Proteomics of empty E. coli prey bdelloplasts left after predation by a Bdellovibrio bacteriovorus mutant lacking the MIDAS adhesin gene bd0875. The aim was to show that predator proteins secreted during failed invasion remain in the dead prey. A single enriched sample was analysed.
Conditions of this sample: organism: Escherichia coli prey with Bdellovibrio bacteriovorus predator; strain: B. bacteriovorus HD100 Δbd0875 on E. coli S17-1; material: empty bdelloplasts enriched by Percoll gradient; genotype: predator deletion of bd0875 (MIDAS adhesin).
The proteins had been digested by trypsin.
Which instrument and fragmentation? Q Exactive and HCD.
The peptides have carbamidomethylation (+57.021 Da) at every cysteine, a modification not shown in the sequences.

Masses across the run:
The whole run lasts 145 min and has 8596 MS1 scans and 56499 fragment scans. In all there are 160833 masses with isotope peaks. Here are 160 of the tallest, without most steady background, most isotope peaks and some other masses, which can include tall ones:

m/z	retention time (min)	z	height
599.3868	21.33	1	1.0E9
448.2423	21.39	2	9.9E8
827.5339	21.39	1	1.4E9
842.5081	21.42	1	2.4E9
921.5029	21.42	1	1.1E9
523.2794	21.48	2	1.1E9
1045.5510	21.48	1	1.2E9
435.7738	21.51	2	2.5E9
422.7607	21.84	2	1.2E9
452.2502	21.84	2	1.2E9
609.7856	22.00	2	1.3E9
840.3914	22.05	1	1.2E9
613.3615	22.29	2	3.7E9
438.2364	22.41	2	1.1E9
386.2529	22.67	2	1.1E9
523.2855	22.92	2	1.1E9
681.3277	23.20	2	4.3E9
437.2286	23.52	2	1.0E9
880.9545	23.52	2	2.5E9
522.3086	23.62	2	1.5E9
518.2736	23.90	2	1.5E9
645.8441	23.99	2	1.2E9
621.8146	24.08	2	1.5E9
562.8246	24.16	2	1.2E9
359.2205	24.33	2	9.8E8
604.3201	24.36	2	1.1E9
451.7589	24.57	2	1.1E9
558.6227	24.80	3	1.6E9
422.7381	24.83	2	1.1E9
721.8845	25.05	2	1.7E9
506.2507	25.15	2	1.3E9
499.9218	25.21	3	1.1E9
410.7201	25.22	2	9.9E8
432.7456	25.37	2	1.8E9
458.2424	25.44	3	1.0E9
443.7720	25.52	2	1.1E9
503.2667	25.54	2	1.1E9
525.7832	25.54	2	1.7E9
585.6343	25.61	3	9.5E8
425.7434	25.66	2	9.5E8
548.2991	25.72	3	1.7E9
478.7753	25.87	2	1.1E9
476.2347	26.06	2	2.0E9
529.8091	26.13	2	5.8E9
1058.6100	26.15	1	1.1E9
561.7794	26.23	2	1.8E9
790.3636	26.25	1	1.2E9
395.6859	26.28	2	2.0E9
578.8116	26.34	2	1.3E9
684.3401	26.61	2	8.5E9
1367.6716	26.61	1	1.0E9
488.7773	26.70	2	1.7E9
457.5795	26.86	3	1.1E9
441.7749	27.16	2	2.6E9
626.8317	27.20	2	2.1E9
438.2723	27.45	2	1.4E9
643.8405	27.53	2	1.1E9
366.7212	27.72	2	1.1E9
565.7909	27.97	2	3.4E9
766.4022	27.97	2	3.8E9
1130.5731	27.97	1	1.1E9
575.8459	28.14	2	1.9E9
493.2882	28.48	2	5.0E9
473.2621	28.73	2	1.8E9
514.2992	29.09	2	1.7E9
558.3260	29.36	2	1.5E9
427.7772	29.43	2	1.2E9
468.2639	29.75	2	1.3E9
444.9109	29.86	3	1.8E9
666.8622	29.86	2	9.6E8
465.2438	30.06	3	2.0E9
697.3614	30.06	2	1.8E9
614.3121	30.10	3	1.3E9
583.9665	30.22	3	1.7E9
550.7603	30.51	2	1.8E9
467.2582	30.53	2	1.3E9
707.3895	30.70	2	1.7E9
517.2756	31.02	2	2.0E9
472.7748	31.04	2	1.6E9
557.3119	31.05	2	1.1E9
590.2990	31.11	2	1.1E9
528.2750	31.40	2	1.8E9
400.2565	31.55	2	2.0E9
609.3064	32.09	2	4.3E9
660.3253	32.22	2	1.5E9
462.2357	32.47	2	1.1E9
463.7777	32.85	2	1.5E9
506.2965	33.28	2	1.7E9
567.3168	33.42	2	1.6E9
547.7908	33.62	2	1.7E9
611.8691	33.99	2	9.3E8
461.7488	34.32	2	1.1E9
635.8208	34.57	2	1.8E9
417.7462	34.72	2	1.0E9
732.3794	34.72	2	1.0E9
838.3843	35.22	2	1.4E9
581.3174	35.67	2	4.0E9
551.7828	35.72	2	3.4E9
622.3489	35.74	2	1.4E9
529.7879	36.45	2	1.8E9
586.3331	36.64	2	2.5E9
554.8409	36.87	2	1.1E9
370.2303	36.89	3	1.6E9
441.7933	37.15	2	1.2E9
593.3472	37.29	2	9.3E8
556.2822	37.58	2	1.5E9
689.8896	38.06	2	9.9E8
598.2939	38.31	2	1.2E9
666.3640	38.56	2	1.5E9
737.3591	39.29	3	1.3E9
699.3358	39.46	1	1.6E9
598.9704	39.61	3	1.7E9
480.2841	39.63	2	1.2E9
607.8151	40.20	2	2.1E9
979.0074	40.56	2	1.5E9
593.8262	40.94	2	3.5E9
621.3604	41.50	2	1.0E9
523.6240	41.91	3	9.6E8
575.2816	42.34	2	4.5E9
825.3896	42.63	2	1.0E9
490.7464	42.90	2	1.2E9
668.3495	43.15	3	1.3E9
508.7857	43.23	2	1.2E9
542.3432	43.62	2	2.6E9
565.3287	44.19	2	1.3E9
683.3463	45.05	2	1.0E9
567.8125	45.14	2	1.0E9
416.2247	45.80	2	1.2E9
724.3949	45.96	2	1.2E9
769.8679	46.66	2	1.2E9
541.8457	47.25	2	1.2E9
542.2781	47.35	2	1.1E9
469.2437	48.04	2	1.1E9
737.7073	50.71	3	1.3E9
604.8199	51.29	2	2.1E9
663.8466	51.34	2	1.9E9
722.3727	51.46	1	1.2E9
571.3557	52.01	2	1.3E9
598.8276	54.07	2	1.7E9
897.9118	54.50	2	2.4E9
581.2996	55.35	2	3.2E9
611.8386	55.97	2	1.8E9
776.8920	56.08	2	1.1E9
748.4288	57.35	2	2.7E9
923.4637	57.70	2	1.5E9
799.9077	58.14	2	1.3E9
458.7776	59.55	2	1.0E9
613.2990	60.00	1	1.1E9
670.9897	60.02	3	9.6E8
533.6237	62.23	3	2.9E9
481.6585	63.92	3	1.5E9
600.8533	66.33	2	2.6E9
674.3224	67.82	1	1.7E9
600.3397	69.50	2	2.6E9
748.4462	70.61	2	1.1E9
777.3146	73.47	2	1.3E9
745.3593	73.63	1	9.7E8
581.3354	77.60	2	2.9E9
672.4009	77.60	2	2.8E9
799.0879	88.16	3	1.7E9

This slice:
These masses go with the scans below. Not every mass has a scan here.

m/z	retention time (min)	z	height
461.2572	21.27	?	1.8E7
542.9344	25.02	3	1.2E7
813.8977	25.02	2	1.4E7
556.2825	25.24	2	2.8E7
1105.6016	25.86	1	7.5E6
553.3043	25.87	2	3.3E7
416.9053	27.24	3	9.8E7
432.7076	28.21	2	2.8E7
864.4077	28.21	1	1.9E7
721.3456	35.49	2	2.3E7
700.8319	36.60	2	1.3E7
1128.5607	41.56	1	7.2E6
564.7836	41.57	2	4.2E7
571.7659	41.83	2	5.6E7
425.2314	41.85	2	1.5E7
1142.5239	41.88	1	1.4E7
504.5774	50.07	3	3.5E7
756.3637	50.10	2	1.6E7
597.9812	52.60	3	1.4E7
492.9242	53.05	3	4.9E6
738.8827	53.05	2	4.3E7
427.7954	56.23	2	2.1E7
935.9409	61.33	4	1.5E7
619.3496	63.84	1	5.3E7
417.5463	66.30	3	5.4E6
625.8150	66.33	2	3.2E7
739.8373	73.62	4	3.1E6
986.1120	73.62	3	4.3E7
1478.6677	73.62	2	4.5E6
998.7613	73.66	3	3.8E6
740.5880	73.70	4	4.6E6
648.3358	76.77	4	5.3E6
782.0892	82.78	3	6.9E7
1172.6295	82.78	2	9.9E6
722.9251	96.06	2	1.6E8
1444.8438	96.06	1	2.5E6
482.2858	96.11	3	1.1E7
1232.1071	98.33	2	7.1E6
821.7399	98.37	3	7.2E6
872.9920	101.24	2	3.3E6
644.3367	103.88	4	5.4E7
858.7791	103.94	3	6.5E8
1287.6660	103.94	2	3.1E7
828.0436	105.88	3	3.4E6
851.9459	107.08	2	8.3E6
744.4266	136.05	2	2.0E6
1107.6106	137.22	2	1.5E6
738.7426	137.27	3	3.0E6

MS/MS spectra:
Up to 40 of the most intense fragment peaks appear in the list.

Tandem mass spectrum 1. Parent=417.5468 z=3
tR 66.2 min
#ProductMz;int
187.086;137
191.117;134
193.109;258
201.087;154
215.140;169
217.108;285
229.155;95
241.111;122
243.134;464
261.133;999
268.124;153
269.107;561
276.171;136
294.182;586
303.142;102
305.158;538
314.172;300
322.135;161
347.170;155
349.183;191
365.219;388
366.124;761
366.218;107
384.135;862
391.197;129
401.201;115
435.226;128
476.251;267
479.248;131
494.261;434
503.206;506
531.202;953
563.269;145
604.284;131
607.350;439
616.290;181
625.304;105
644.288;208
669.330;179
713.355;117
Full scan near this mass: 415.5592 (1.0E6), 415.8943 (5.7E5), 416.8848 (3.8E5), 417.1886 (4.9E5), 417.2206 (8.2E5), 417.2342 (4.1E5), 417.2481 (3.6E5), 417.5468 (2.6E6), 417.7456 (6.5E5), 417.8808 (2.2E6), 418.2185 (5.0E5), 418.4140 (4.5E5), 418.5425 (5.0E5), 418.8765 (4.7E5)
Proposed sequence: HMDFIIEAFK (99%)
Peak assignments: y2 294.182, y3 365.219, y4 494.261, y5 607.350, b2 269.107, b3 384.135, b4 531.202, b5 644.288, y2-H2O 276.171, y4-H2O 476.251, b3-H2O 366.124, a2 241.111, a4 503.206, a5 616.290, internal EA 201.087, internal IE-CO 215.140, internal IE 243.134, internal IEA 314.172

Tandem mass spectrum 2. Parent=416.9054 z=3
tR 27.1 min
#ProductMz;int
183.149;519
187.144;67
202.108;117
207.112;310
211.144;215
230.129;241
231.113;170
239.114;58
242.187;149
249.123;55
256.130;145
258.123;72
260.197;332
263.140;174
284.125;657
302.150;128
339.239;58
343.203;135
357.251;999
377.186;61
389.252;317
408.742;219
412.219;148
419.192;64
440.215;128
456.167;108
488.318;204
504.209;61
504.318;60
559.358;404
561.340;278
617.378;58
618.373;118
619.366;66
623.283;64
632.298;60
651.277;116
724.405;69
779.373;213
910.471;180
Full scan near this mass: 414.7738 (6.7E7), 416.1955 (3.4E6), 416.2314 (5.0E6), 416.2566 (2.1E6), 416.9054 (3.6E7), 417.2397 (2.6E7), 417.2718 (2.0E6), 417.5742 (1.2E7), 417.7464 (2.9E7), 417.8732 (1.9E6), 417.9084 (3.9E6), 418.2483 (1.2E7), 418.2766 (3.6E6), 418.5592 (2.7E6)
Proposed sequence: IKPGEYGFPLK (50%); alternatively IKPGEYGFPIK (50%)
Mass alone cannot separate the I and L versions.
Peak assignments (top candidate): y2 260.197, y3 357.251, y4 504.318, y5 561.340, y6 724.405, y8 910.471, b2 242.187, b3 339.239, internal PGE 284.125, internal GFP 302.150, internal KPGE 412.219, internal PGEYG 504.209, internal PGEYGF 651.277

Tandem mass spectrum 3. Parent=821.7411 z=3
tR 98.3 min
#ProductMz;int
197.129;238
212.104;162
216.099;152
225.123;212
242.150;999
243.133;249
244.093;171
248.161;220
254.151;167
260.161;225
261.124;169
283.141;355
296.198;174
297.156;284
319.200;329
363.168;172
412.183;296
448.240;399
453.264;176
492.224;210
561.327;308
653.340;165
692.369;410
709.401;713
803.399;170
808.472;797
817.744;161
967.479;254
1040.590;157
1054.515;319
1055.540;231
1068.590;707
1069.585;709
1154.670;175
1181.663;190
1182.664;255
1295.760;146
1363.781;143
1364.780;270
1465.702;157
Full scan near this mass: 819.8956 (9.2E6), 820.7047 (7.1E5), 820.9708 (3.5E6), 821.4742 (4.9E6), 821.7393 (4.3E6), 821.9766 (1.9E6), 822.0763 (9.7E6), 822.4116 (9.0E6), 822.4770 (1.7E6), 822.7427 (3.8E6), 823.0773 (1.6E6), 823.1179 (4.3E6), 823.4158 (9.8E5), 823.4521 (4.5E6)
Proposed sequence: LQVSWGPVMPANESFQMIEATK (90%)
Peak assignments: y2 248.161, y3 319.200, y4 448.240, y5 561.327, y6 692.369, y8 967.479, y9 1054.515, y13 1465.702, b2 242.150, y7-NH3 803.399, b2-NH3 225.123, b6-H2O 653.340, internal GPV 254.151, internal PAN 283.141, internal SFQ 363.168, internal PANE 412.183

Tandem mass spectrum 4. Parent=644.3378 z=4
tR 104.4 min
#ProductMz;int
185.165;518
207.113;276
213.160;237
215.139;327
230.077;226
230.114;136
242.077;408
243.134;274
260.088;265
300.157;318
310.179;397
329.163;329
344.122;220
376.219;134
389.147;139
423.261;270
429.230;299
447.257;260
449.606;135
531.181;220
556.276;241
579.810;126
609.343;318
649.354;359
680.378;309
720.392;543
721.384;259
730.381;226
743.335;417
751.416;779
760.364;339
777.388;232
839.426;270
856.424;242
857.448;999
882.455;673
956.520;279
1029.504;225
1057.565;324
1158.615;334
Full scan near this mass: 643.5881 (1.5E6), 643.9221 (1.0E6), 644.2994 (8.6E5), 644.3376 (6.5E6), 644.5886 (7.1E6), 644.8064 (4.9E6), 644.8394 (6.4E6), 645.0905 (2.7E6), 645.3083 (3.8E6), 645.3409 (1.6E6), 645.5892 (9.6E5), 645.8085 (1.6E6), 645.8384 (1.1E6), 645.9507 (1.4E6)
Proposed sequence: VINDNFGIIEGLMTTVHATTATQK (99%)
Peak assignments: y3 376.219, y4 447.257, y6 649.354, y7 720.392, y8 857.448, y8(2+) 429.230, y9 956.520, y10 1057.565, y11 1158.615, y11(2+) 579.810, y14(2+) 730.381, b2 213.160, b5 556.276, b7 760.364, y14-H2O(2+) 721.384, b3-NH3 310.179, b7-NH3 743.335, b8-NH3 856.424, a2 185.165, internal IE-CO 215.139, internal ND 230.077, internal TQ 230.114, internal IE 243.134, internal IEG 300.157, internal NDN 344.122

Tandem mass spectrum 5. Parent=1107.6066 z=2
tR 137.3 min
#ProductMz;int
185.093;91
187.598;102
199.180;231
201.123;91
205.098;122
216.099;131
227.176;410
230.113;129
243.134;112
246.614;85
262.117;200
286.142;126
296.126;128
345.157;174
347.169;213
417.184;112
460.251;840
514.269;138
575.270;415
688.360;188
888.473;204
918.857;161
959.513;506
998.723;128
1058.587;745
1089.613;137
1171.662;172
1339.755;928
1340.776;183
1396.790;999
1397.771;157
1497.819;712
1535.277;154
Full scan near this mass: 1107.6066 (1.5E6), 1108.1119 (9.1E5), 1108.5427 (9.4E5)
Proposed sequence: LIFNTQTGPAIVASLIDLGDR (99%)
Peak assignments: y3 347.169, y4 460.251, y5 575.270, y6 688.360, y8 888.473, y9 959.513, y10 1058.587, y11 1171.662, y13 1339.755, y14 1396.790, y15 1497.819, b2 227.176, a2 199.180, internal SL 201.123, internal NT 216.099, internal TQ 230.113, internal FN 262.117

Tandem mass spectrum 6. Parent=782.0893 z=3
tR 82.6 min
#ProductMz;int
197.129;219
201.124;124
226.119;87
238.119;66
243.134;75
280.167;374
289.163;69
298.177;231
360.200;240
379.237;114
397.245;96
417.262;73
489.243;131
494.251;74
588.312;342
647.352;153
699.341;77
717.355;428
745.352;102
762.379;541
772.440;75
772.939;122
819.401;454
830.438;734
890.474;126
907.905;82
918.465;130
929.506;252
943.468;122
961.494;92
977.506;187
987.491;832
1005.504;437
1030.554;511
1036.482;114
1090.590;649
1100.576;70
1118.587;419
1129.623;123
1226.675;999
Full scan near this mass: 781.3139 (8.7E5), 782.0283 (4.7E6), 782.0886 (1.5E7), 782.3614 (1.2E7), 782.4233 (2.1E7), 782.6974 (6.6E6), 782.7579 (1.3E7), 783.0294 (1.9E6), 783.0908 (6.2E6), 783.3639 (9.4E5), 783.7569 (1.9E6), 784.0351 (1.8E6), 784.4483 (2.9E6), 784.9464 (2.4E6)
Proposed sequence: RIFTEDGVSIPVTVIEVEANR (99%)
Peak assignments: y2 289.163, y3 360.200, y4 489.243, y5 588.312, y6 717.355, y7 830.438, y8 929.506, y9 1030.554, y10 1129.623, y11 1226.675, b3 417.262, b5 647.352, b6 762.379, b7 819.401, b8 918.465, b9 1005.504, b10 1118.587, y6-H2O 699.341, b6-NH3 745.352, b9-H2O 987.491, b9-H2O(2+) 494.251, b10-H2O 1100.576, a8 890.474, a9 977.506, a10 1090.590, internal PV 197.129, internal SI 201.124, internal IE 243.134, internal SIP-H2O 280.167, internal SIP 298.177, internal VSIP 397.245

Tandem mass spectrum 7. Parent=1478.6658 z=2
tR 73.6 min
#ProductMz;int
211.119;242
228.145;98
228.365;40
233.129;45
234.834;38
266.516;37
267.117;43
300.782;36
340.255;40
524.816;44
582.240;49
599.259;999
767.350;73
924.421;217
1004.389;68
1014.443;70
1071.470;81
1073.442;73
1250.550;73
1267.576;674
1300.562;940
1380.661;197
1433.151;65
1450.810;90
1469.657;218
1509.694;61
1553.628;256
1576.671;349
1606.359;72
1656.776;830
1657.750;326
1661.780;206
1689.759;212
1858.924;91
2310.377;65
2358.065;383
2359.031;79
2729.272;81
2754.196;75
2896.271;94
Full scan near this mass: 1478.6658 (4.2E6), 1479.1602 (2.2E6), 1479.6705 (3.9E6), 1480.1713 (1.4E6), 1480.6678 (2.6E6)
Proposed sequence: ARPYSGYENFDFEIPVGGGVSDCYTR (90%)
Peak assignments: y4 599.259, y9 1014.443, y10 1071.470, y12 1267.576, y13 1380.661, y14 1509.694, y15 1656.776, b2 228.145, b8 924.421, b11 1300.562, b13 1576.671, b14 1689.759, b22 2358.065, y4-NH3 582.240, y12-NH3 1250.550, b2-NH3 211.119, precursor-H2O(2+) 1469.657

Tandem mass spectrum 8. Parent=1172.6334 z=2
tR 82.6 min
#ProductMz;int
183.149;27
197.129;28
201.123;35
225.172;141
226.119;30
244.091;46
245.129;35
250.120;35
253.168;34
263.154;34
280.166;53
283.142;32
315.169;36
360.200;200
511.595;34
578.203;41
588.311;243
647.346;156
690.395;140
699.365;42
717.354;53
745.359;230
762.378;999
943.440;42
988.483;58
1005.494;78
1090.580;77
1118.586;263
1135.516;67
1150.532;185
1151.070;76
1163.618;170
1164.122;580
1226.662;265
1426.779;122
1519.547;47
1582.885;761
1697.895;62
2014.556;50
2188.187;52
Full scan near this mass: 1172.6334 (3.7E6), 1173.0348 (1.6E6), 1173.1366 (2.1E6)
Same neutral mass as scan 6, in a different charge state and at about the same time. Shared peaks include scan 6's b5, b6, b9, b10, y3, y5, y6 and y11.
Proposed sequence: RIFTEDGVSIPVTVIEVEANR (90%)
Peak assignments: y3 360.200, y5 588.311, y6 717.354, y11 1226.662, y13 1426.779, y15 1582.885, y16 1697.895, y20 2188.187, b5 647.346, b6 762.378, b9 1005.494, b10 1118.586, b2-NH3 253.168, b6-NH3 745.359, b9-NH3 988.483, b13-H2O(2+) 699.365, precursor-H2O(2+) 1163.618, precursor-NH3(2+) 1164.122, internal PV 197.129, internal SI 201.123

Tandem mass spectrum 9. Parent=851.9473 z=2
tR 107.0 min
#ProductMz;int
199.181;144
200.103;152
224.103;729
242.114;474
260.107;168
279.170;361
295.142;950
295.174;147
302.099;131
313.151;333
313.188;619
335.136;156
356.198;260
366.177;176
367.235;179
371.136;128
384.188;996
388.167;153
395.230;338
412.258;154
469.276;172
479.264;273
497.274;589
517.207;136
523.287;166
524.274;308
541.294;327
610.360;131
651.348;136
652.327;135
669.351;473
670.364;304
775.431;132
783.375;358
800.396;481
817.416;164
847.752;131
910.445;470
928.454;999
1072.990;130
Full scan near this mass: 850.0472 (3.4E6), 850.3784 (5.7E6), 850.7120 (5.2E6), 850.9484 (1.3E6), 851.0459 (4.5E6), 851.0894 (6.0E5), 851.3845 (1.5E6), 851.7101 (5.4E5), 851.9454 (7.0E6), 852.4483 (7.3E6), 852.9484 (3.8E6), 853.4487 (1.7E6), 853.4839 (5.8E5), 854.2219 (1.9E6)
Proposed sequence: QALVEQMQPGSAALIF (99%)
Peak assignments: y2 279.170, y8 775.431, b2 200.103, b3 313.188, b4 412.258, b5 541.294, b6 669.351, b7 800.396, b8 928.454, b3-H2O 295.174, b4-NH3 395.230, b5-H2O 523.287, b5-NH3 524.274, b6-H2O 651.348, b6-NH3 652.327, b7-NH3 783.375, b8-H2O 910.445, internal PGS-H2O 224.103, internal PGS 242.114, internal QM 260.107, internal PGSA 313.151, internal PGSAA 384.188, internal QMQ 388.167, internal PGSAAL 497.274, internal EQMQ 517.207

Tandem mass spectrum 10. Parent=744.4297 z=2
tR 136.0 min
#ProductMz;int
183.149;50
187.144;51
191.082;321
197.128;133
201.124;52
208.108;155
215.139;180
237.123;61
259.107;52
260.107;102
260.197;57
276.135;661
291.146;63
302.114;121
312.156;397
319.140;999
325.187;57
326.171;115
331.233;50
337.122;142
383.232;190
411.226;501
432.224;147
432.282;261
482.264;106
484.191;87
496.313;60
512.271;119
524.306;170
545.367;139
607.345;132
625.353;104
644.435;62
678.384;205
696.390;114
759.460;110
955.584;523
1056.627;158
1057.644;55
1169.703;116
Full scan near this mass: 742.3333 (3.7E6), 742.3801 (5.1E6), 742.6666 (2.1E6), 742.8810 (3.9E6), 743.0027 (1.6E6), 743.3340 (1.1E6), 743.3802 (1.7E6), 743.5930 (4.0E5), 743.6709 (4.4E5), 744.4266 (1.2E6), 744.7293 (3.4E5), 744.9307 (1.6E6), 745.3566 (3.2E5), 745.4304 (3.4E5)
Proposed sequence: (+43.01)-FQLTPVDVITAIK (90%)
Peak assignments: y2 260.197, y3 331.233, y4 432.282, y5 545.367, y6 644.435, y7 759.460, y9 955.584, y10 1056.627, b1 191.082, b2 319.140, b3 432.224, b2-NH3 302.114, a2 291.146, internal LT-CO 187.144, internal PV 197.128, internal LT 215.139, internal PVD 312.156, internal PVDV 411.226, internal PVDVI 524.306, internal PVDVIT 625.353

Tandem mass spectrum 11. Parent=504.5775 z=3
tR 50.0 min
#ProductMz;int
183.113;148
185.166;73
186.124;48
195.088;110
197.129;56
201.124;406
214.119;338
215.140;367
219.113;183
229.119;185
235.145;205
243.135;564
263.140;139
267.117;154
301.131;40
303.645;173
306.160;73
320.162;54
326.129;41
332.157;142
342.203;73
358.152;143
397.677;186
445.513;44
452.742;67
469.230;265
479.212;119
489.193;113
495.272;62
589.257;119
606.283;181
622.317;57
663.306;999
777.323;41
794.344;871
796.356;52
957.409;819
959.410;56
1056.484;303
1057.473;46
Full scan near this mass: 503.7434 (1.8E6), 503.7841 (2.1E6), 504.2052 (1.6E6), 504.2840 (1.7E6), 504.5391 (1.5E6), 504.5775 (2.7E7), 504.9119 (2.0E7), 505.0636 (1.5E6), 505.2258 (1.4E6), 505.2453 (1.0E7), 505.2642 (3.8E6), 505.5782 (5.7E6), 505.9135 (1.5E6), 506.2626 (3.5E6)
Proposed sequence: GGVLEVYMGHYMR (99%)
Peak assignments: y2 306.160, y3 469.230, y4 606.283, y4(2+) 303.645, y5 663.306, y5(2+) 332.157, y6 794.344, y6(2+) 397.677, y7 957.409, y7(2+) 479.212, y8 1056.484, b3 214.119, y4-NH3 589.257, y6-NH3 777.323, a3 186.124, internal GH 195.088, internal EV-CO 201.124, internal LE-CO 215.140, internal EV 229.119, internal VY-CO 235.145, internal LE 243.135, internal VY 263.140, internal HY 301.131, internal MGH 326.129, internal VLE 342.203, internal GHY 358.152, internal YMGH 489.193

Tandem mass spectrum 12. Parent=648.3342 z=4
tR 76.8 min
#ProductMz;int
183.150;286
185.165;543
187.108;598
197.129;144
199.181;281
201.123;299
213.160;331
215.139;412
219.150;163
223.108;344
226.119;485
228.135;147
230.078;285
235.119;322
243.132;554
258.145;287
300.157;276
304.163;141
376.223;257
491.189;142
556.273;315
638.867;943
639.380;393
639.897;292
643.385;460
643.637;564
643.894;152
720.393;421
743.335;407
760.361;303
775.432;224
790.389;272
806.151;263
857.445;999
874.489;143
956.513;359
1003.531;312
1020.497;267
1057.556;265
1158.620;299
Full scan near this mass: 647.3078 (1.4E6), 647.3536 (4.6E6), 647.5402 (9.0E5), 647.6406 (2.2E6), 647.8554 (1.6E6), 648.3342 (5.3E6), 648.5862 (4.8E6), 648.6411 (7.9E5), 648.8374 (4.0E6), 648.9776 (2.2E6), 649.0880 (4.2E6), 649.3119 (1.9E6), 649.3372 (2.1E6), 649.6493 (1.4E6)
Against scan 4, this peptide measures about 15.99 Da heavier. Shared peaks include scan 4's b5, b7, y3, y7, y8, y9, y10 and y11.
Proposed sequence: VINDNFGIIEGLM(+15.99)TTVHATTATQK (90%)
Peak assignments: y3 376.223, y7 720.393, y8 857.445, y9 956.513, y10 1057.556, y11 1158.620, b2 213.160, b5 556.273, b7 760.361, y2-NH3 258.145, b7-NH3 743.335, a2 185.165, internal IEG 300.157, internal NDNF 491.189

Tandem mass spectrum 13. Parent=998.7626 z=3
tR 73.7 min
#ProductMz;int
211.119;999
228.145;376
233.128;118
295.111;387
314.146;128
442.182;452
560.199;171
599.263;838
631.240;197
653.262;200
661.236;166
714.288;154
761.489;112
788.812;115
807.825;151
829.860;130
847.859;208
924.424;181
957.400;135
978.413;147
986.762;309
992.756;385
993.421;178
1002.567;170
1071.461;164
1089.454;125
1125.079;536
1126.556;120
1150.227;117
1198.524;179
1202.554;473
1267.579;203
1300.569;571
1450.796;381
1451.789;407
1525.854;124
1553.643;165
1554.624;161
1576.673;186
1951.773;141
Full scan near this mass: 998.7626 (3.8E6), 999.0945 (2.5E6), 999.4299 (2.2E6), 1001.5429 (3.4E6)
Proposed sequence: ARPYSGYENFDFEIPVGGGVSDCYTR with a calcium ion in place of two protons (+37.947 Da); the site is not settled (40%)
Peak assignments: y4 599.263, y5 714.288, y8 957.400, y10 1071.461, y12 1267.579, y15(2+) 847.859, b2 228.145, b8 924.424, b11 1300.569, b13(2+) 807.825, b22(2+) 1198.524, y7-NH3(2+) 442.182, b2-NH3 211.119, precursor-H2O(3+) 992.756

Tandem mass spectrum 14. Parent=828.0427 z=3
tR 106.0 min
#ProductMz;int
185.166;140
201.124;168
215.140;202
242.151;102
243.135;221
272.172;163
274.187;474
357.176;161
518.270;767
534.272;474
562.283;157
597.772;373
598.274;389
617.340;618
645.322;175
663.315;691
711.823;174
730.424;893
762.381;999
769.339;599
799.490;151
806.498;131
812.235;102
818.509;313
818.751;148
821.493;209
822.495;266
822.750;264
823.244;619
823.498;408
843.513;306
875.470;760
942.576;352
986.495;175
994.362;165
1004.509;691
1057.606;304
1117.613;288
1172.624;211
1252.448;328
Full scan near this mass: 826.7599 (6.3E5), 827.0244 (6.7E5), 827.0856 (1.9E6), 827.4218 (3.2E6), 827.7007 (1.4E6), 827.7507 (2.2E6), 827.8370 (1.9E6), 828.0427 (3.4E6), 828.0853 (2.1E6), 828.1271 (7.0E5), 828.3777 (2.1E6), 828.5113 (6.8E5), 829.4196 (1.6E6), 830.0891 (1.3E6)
Proposed sequence: no reliable match

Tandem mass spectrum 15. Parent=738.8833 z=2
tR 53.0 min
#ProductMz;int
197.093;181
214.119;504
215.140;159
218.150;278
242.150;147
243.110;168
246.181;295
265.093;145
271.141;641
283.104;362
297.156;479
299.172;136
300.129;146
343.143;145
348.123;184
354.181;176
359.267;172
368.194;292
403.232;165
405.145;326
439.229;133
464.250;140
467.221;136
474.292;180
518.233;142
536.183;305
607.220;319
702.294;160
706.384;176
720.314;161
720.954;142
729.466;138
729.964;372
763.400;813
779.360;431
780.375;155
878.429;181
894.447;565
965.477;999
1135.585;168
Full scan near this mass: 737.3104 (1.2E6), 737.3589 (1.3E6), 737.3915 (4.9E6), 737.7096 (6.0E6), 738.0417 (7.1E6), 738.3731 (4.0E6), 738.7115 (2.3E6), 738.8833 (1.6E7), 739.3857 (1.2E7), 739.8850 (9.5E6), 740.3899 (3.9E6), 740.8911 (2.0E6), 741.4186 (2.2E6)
Proposed sequence: VNGAGLAMGTMDIVK (99%)
Peak assignments: y2 246.181, y3 359.267, y4 474.292, y6 706.384, y7 763.400, y8 894.447, y9 965.477, y11 1135.585, b2 214.119, b3 271.141, b2-NH3 197.093, internal AGL 242.150, internal NGA 243.110, internal GAGL 299.172, internal NGAG 300.129, internal TMD 348.123, internal GTMD 405.145

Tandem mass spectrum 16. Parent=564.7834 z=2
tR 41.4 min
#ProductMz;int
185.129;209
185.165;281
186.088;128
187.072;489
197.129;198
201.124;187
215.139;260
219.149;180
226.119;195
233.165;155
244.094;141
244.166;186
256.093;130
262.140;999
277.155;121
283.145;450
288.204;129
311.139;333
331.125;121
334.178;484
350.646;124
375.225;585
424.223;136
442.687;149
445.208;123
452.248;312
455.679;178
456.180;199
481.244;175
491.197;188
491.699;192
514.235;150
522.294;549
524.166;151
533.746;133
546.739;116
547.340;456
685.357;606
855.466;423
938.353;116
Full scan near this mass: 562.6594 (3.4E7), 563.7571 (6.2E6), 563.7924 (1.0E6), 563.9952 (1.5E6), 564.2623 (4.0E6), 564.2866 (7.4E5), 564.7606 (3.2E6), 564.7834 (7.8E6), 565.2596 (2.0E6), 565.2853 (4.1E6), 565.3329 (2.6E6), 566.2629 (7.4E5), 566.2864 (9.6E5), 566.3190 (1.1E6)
Proposed sequence: SGEGLYFIDK (99%)
Peak assignments: y2 262.140, y3 375.225, y4 522.294, y5 685.357, y7 855.466, b4 331.125, y5-H2O(2+) 334.178, b3-H2O 256.093, internal GEG 244.094, internal LYF 424.223, internal GLYF 481.244

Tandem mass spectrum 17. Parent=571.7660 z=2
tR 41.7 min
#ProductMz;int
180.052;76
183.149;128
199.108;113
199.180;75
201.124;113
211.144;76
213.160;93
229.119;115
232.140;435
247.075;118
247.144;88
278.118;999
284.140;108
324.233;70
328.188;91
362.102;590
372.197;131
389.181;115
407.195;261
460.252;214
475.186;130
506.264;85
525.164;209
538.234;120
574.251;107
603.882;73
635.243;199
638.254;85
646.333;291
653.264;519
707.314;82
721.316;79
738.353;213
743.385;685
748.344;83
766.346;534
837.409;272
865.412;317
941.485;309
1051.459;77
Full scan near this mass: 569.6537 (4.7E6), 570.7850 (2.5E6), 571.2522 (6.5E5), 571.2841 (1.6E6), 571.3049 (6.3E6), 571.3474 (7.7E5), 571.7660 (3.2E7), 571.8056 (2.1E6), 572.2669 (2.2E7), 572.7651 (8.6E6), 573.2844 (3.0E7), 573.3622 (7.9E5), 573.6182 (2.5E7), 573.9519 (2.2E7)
Proposed sequence: KYDMDLVVC (98%)
Peak assignments: y2 278.118, b3 407.195, b4 538.234, b5 653.264, b6 766.346, b7 865.412, b3-H2O 389.181, b5-H2O 635.243, b6-H2O 748.344, a6 738.353, internal DLV 328.188, internal DMD 362.102, internal DMDL 475.186, internal YDMD 525.164

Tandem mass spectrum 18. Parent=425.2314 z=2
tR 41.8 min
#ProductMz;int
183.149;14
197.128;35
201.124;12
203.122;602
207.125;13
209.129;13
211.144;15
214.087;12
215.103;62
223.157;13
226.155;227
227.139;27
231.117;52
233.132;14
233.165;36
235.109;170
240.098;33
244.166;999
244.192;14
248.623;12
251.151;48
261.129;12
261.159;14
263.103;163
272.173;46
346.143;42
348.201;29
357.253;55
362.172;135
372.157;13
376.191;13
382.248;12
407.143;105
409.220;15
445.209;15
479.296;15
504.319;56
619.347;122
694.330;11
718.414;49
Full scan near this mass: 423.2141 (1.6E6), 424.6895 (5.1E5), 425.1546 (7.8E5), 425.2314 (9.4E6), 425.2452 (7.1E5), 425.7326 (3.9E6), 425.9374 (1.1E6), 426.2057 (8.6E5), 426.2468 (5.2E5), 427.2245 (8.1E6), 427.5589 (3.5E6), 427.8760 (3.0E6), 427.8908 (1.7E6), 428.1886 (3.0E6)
Proposed sequence: MVDFLPK (99%)
Peak assignments: y2 244.166, y3 357.253, y4 504.319, y5 619.347, y6 718.414, b2 231.117, b3 346.143, y2-H2O 226.155, y2-NH3 227.139, a2 203.122, internal LP-CO 183.149, internal LP 211.144, internal VD 215.103, internal FL-CO 233.165, internal DF-CO 235.109, internal FL 261.159, internal DF 263.103, internal VDF 362.172

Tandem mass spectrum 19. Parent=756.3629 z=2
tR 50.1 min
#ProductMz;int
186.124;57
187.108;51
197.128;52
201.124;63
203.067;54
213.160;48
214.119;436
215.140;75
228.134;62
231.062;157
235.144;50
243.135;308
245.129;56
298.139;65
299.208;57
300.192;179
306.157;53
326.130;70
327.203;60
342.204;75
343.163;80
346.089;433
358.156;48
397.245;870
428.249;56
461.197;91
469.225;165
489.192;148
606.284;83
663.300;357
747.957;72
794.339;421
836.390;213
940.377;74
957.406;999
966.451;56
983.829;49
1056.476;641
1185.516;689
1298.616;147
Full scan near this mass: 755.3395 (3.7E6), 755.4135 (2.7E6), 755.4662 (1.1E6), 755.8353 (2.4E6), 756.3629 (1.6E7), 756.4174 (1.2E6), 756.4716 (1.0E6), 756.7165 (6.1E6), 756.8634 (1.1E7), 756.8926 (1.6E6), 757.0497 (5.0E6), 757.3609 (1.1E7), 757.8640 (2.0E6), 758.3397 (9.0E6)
The same neutral mass as scan 11, at another charge and at about the same time. Shared peaks include that scan's b3, y2, y3, y4, y5, y6, y7 and y8.
Proposed sequence: GGVLEVYMGHYMR (99%)
Peak assignments: y2 306.157, y3 469.225, y4 606.284, y5 663.300, y6 794.339, y7 957.406, y8 1056.476, y9 1185.516, y10 1298.616, b3 214.119, b4 327.203, y7-NH3 940.377, a3 186.124, a4 299.208, internal VL 213.160, internal LE-CO 215.140, internal LE 243.135, internal MGH 326.130, internal VLE 342.204, internal YMGH 489.192

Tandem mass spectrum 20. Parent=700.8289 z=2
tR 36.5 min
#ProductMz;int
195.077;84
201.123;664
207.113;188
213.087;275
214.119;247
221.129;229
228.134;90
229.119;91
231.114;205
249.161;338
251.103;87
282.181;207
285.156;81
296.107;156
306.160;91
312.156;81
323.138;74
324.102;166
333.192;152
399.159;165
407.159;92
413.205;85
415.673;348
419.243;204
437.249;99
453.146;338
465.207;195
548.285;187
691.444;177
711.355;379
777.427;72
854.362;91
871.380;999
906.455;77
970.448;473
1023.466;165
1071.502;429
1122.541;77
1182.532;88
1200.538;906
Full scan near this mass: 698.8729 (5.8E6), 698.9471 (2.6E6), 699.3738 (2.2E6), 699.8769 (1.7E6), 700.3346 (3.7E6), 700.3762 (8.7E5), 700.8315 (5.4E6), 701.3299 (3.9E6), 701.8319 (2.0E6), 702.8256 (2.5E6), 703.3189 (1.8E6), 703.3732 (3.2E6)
Proposed sequence: TVETVCYEIMR (99%)
Peak assignments: y2 306.160, y3 419.243, y4 548.285, y5 711.355, y6 871.380, y7 970.448, y8 1071.502, y9 1200.538, b2 201.123, y6-NH3 854.362, y9-H2O 1182.532, b3-H2O 312.156, b4-H2O 413.205, internal VE 229.119, internal CY-CO 296.107, internal CY 324.102, internal CYE 453.146

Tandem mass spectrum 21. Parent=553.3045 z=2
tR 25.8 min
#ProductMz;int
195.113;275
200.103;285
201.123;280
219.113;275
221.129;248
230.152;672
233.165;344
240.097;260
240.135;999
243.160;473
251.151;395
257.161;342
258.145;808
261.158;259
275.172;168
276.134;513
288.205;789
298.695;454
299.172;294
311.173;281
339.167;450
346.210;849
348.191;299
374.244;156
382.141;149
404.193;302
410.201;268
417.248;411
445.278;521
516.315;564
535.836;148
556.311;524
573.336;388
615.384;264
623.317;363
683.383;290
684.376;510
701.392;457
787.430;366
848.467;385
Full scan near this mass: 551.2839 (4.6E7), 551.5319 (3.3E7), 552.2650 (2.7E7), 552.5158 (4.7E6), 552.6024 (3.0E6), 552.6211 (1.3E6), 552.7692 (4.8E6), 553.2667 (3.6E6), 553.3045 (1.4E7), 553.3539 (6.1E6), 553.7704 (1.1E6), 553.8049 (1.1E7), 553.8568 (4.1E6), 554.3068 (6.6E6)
Proposed sequence: GSLFQQVAQK (99%)
Peak assignments: y2 275.172, y3 346.210, y4 445.278, y5 573.336, y6 701.392, y7 848.467, b3 258.145, y2-H2O 257.161, y5-NH3 556.311, y6-NH3 684.376, b3-H2O 240.135, a3 230.152, internal QVA 299.172, internal SLF 348.191, internal FQQ 404.193

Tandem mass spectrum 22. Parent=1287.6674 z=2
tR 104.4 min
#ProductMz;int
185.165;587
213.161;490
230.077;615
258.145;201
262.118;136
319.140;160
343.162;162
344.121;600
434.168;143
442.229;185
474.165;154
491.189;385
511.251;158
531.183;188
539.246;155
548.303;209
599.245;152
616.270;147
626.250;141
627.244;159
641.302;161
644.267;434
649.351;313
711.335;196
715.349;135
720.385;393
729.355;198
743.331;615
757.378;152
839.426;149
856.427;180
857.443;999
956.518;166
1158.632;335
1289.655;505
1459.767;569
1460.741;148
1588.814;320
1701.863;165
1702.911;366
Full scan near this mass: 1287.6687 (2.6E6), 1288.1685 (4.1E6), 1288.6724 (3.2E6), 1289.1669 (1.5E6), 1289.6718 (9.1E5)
The same neutral mass as scan 4, in a different charge state and at about the same time. Shared peaks include that scan's b2, y6, y7, y8, y9 and y11.
Proposed sequence: VINDNFGIIEGLMTTVHATTATQK (99%)
Peak assignments: y5 548.303, y6 649.351, y7 720.385, y8 857.443, y9 956.518, y11 1158.632, y12 1289.655, y14 1459.767, y15 1588.814, y16 1701.863, b2 213.161, b4 442.229, y2-NH3 258.145, y8-H2O 839.426, b5-NH3 539.246, b7-NH3 743.331, b8-NH3 856.427, a2 185.165, internal ND 230.077, internal NF 262.118, internal NFG 319.140, internal IND 343.162, internal NDN 344.121, internal DNFG 434.168, internal NDNF 491.189

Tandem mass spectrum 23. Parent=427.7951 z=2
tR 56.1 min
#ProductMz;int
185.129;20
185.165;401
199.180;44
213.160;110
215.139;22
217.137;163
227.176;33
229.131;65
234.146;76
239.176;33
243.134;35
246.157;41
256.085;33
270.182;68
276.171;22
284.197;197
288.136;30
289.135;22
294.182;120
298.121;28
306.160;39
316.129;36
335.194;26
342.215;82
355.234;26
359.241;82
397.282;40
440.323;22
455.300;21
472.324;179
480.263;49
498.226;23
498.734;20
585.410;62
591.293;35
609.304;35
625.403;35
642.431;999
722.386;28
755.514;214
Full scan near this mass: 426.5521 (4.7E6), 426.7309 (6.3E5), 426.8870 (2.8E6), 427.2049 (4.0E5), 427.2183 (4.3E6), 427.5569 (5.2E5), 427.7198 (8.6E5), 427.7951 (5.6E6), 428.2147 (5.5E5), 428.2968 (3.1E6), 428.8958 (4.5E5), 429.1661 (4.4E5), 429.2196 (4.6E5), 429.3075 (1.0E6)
Proposed sequence: VLGLLLAR (99%)
Peak assignments: y2 246.157, y3 359.241, y4 472.324, y5 585.410, y6 642.431, y7 755.514, b2 213.160, b3 270.182, y2-NH3 229.131, y3-NH3 342.215, y4-NH3 455.300, y6-NH3 625.403, a2 185.165, internal LA 185.129, internal LL-CO 199.180, internal LL 227.176, internal LGL 284.197, internal LGLL 397.282

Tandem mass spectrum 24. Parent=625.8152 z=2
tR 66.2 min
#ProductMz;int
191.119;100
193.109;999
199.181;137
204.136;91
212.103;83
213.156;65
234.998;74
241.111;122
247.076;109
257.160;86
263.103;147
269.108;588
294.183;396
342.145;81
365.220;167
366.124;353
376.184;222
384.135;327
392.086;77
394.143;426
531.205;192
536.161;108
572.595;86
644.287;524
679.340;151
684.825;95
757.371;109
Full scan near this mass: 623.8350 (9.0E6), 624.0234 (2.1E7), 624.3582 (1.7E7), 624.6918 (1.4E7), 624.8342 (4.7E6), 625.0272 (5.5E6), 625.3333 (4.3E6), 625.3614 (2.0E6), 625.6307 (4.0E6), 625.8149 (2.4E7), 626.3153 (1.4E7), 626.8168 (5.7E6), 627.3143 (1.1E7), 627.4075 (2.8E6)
The same neutral mass as scan 1, at another charge and at about the same time. The peaks in common include scan 1's b2, b3, b4, b5, y2 and y3.
Proposed sequence: HMDFIIEAFK (99%)
Peak assignments: y2 294.183, y3 365.220, b2 269.108, b3 384.135, b4 531.205, b5 644.287, b6 757.371, b3-H2O 366.124, a2 241.111, internal MD 247.076, internal DF 263.103, internal MDF 394.143

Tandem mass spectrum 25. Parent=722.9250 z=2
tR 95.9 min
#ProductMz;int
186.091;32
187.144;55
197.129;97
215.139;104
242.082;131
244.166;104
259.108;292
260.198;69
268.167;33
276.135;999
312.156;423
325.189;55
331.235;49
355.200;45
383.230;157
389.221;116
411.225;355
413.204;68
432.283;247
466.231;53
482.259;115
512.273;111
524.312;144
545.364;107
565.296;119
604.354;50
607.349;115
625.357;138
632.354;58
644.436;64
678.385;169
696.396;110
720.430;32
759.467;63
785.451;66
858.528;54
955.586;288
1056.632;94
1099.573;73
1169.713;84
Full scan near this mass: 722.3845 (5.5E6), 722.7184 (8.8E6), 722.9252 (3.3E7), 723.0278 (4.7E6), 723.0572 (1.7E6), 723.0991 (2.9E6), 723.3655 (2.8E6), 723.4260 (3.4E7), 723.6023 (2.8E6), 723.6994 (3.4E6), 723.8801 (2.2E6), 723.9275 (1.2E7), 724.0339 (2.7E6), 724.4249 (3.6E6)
Relative to scan 10, the neutral mass is about 43.01 Da lighter. Shared peaks include that scan's y2, y3, y4, y5, y6, y7, y9 and y10. Shifted by that mass: that scan's b2 to 276.135, b3 to 389.221.
Proposed sequence: FQLTPVDVITAIK (99%)
Peak assignments: y2 260.198, y3 331.235, y4 432.283, y5 545.364, y6 644.436, y7 759.467, y8 858.528, y9 955.586, y10 1056.632, y11 1169.713, b2 276.135, b3 389.221, b2-NH3 259.108, internal LT-CO 187.144, internal PV 197.129, internal LT 215.139, internal PVD 312.156, internal PVDV 411.225, internal TPVD 413.204, internal PVDVI 524.312, internal PVDVIT 625.357

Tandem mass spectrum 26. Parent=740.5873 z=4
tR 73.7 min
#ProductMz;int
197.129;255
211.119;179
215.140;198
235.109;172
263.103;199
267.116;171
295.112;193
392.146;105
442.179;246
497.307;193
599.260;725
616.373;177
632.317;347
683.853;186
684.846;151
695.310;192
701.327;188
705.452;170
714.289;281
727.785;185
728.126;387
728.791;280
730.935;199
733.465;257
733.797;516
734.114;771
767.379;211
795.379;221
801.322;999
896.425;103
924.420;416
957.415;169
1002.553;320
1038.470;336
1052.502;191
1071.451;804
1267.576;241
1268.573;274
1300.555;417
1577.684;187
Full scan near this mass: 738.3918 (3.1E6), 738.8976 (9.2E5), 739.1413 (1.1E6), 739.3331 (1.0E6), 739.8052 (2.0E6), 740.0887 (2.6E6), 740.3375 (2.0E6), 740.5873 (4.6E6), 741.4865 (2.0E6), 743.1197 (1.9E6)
Proposed sequence: ARPYSGYENFDFEIPVGGGVSDCYTR with an M+3 precursor (90%)
Peak assignments: y4 599.260, y5 714.289, y6 801.322, y8 957.415, y10 1071.451, y12 1267.576, b6 632.317, b7 795.379, b8 924.420, b9 1038.470, b11 1300.555, y7-NH3(2+) 442.179, b2-NH3 211.119, a7 767.379, a8 896.425, internal PV 197.129, internal FD-CO 235.109, internal FD 263.103, internal DFE 392.146, y12 iso1 1268.573

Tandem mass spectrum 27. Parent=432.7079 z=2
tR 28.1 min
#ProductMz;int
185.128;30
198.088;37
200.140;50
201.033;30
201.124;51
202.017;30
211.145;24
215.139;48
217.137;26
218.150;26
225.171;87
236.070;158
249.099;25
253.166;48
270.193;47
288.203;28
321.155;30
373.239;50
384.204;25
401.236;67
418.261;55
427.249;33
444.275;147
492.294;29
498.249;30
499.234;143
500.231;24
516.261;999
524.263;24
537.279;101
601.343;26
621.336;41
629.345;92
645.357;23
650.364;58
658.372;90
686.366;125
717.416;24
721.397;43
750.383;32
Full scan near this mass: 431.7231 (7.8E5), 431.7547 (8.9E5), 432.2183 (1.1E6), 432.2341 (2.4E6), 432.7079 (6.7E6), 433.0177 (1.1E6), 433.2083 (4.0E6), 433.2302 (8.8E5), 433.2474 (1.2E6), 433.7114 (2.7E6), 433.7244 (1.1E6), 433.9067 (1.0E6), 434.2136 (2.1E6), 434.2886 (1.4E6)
Proposed sequence: RLMDLGC (95%)
Peak assignments: y2 236.070, b2 270.193, b3 401.236, b4 516.261, b5 629.345, b6 686.366, b2-NH3 253.166, b3-NH3 384.204, b4-H2O 498.249, b4-NH3 499.234, a3 373.239, a6 658.372

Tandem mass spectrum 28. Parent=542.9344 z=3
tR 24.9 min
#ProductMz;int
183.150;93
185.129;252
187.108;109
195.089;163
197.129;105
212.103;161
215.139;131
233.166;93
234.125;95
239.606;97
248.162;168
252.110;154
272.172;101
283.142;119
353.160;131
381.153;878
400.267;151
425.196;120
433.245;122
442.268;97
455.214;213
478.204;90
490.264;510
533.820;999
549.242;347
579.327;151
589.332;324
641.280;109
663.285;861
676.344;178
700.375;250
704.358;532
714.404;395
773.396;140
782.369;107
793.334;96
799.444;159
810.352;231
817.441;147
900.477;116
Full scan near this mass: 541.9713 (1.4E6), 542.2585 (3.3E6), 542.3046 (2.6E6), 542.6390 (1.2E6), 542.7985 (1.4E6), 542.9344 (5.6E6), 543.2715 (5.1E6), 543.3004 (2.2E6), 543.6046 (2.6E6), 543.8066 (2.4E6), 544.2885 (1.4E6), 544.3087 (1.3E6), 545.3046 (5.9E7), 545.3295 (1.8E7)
Proposed sequence: HGGEPANFLDVGGGATK (99%)
Peak assignments: y2 248.162, y5 433.245, y6 490.264, y7 589.332, y8 704.358, y9 817.441, b2 195.089, b3 252.110, b4 381.153, b5 478.204, b5(2+) 239.606, b6 549.242, b7 663.285, b8 810.352, y9-H2O 799.444, b8-NH3 793.334, a4 353.160, internal PAN 283.142

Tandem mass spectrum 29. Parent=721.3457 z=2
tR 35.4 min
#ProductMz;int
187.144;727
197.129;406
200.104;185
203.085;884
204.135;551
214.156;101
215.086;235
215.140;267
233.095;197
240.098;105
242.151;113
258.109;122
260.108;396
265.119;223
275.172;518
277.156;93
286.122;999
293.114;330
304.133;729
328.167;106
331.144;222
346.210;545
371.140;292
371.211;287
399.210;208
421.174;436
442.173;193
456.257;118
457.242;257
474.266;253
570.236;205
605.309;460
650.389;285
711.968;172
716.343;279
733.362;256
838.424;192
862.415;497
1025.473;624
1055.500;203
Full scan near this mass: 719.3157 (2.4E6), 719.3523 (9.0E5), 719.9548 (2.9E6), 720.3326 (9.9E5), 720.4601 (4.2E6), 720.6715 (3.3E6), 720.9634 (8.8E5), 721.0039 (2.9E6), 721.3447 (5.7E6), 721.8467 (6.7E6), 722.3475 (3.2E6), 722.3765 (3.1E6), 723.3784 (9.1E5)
Proposed sequence: AMTLYEQMQAAGK (99%)
Peak assignments: y2 204.135, y3 275.172, y4 346.210, y5 474.266, y6 605.309, y7 733.362, y8 862.415, y9 1025.473, b2 203.085, b3 304.133, y5-NH3 457.242, y7-NH3 716.343, b3-H2O 286.122, b4-H2O 399.210, internal TL-CO 187.144, internal TL-H2O 197.129, internal QA 200.104, internal MT-H2O 215.086, internal TL 215.140, internal MT 233.095, internal EQ-H2O 240.098, internal EQ 258.109, internal QM 260.108, internal YE-CO 265.119, internal LY 277.156, internal YE 293.114, internal MQA 331.144, internal YEQ 421.174

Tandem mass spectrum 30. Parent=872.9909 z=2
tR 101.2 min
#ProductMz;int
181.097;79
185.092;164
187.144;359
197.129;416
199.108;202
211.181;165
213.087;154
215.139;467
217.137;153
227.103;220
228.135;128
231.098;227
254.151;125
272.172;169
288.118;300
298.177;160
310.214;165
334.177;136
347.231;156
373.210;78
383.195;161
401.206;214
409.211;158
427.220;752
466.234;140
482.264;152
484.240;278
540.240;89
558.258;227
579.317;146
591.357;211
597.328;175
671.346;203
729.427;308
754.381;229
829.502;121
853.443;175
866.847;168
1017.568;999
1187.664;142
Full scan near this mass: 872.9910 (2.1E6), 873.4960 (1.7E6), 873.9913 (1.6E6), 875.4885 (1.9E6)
Proposed sequence: ITITEGIPTLDMLTVK (85%)
Peak assignments: y3 347.231, y5 591.357, y9 1017.568, y11 1187.664, b2 215.139, b2-H2O 197.129, b3-H2O 310.214, b6-H2O 597.328, a2 187.144, internal TEG 288.118, internal ITEG 401.206, internal PTLD 427.220, internal PTLDM 558.258, internal PTLDML 671.346

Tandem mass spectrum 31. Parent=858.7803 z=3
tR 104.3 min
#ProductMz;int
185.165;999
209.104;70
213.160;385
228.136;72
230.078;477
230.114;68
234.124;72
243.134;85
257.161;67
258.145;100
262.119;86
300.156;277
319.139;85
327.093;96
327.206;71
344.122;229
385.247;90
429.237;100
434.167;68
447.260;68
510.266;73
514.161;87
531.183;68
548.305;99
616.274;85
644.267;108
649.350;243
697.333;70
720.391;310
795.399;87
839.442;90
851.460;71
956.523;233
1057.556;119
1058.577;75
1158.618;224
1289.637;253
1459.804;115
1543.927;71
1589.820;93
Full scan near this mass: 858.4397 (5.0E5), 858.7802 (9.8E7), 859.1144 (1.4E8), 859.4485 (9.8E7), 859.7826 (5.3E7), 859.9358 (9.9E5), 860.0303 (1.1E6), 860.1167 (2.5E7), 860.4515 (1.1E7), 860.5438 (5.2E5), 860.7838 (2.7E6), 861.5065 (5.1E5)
Same neutral mass as scan 22, at another charge and at about the same time. The peaks in common include scan 22's b2, y5, y6, y7, y9, y11 and y12.
Proposed sequence: VINDNFGIIEGLMTTVHATTATQK (90%)
Peak assignments: y4 447.260, y5 548.305, y6 649.350, y7 720.391, y9 956.523, y10 1057.556, y11 1158.618, y12 1289.637, y16(2+) 851.460, b2 213.160, b3 327.206, y2-H2O 257.161, y2-NH3 258.145, y8-H2O 839.442, a2 185.165, internal HA 209.104, internal IN 228.136, internal ND 230.078, internal TQ 230.114, internal NF-CO 234.124, internal IE 243.134, internal NF 262.119, internal IEG 300.156, internal NFG 319.139, internal NDN 344.122, internal DNFG 434.167

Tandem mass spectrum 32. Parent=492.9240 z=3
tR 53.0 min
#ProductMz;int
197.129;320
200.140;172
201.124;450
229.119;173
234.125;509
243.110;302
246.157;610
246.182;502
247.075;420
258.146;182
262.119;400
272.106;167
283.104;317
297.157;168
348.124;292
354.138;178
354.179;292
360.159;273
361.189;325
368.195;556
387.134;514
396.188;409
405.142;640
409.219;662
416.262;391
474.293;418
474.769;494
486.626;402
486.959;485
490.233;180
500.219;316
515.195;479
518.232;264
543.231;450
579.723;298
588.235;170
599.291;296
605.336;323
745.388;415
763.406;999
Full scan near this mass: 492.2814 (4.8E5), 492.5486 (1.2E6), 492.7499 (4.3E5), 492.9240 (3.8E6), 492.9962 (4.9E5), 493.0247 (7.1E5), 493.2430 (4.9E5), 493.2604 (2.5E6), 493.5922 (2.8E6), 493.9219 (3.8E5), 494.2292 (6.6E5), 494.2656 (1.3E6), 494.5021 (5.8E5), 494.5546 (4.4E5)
The same neutral mass as scan 15, at another charge and at about the same time. The peaks in common include that scan's y2, y4 and y7.
Proposed sequence: VNGAGLAMGTMDIVK (85%)
Peak assignments: y2 246.182, y4 474.293, y5 605.336, y7 763.406, y7-H2O 745.388

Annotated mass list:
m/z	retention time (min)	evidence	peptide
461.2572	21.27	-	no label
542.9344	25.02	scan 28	HGGEPANFLDVGGGATK
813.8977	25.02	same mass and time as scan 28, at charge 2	HGGEPANFLDVGGGATK
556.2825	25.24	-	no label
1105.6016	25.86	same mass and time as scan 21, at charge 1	GSLFQQVAQK
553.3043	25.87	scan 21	GSLFQQVAQK
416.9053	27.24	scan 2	IKPGEYGFPLK (I or L uncertain)
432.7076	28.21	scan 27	RLMDLGC
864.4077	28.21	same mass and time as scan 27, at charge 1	RLMDLGC
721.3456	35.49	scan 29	AMTLYEQMQAAGK
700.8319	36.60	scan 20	TVETVCYEIMR
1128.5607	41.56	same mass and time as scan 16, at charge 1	SGEGLYFIDK
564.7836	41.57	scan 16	SGEGLYFIDK
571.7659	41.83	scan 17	KYDMDLVVC
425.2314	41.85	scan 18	MVDFLPK
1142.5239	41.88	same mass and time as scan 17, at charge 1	KYDMDLVVC
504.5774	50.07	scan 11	GGVLEVYMGHYMR
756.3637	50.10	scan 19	GGVLEVYMGHYMR
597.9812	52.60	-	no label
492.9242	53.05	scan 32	VNGAGLAMGTMDIVK
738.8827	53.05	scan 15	VNGAGLAMGTMDIVK
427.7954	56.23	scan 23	VLGLLLAR
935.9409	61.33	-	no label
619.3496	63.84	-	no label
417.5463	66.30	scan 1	HMDFIIEAFK
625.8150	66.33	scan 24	HMDFIIEAFK
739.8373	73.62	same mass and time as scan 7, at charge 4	ARPYSGYENFDFEIPVGGGVSDCYTR
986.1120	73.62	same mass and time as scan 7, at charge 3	ARPYSGYENFDFEIPVGGGVSDCYTR
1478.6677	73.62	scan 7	ARPYSGYENFDFEIPVGGGVSDCYTR
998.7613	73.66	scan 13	ARPYSGYENFDFEIPVGGGVSDCYTR plus a calcium ion in place of two protons (+37.947 Da), site not determined (only a guess)
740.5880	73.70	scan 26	ARPYSGYENFDFEIPVGGGVSDCYTR with an M+3 precursor
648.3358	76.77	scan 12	VINDNFGIIEGLM(+15.99)TTVHATTATQK
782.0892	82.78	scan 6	RIFTEDGVSIPVTVIEVEANR
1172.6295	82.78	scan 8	RIFTEDGVSIPVTVIEVEANR
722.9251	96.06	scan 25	FQLTPVDVITAIK
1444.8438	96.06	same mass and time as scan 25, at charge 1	FQLTPVDVITAIK
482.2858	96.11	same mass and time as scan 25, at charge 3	FQLTPVDVITAIK
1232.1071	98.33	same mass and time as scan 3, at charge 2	LQVSWGPVMPANESFQMIEATK
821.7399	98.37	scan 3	LQVSWGPVMPANESFQMIEATK
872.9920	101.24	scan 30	ITITEGIPTLDMLTVK
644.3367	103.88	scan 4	VINDNFGIIEGLMTTVHATTATQK
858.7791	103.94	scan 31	VINDNFGIIEGLMTTVHATTATQK
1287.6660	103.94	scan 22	VINDNFGIIEGLMTTVHATTATQK
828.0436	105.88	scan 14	no label
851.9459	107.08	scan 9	QALVEQMQPGSAALIF
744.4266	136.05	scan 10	(+43.01)-FQLTPVDVITAIK
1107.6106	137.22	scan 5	LIFNTQTGPAIVASLIDLGDR
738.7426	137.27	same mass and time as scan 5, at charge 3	LIFNTQTGPAIVASLIDLGDR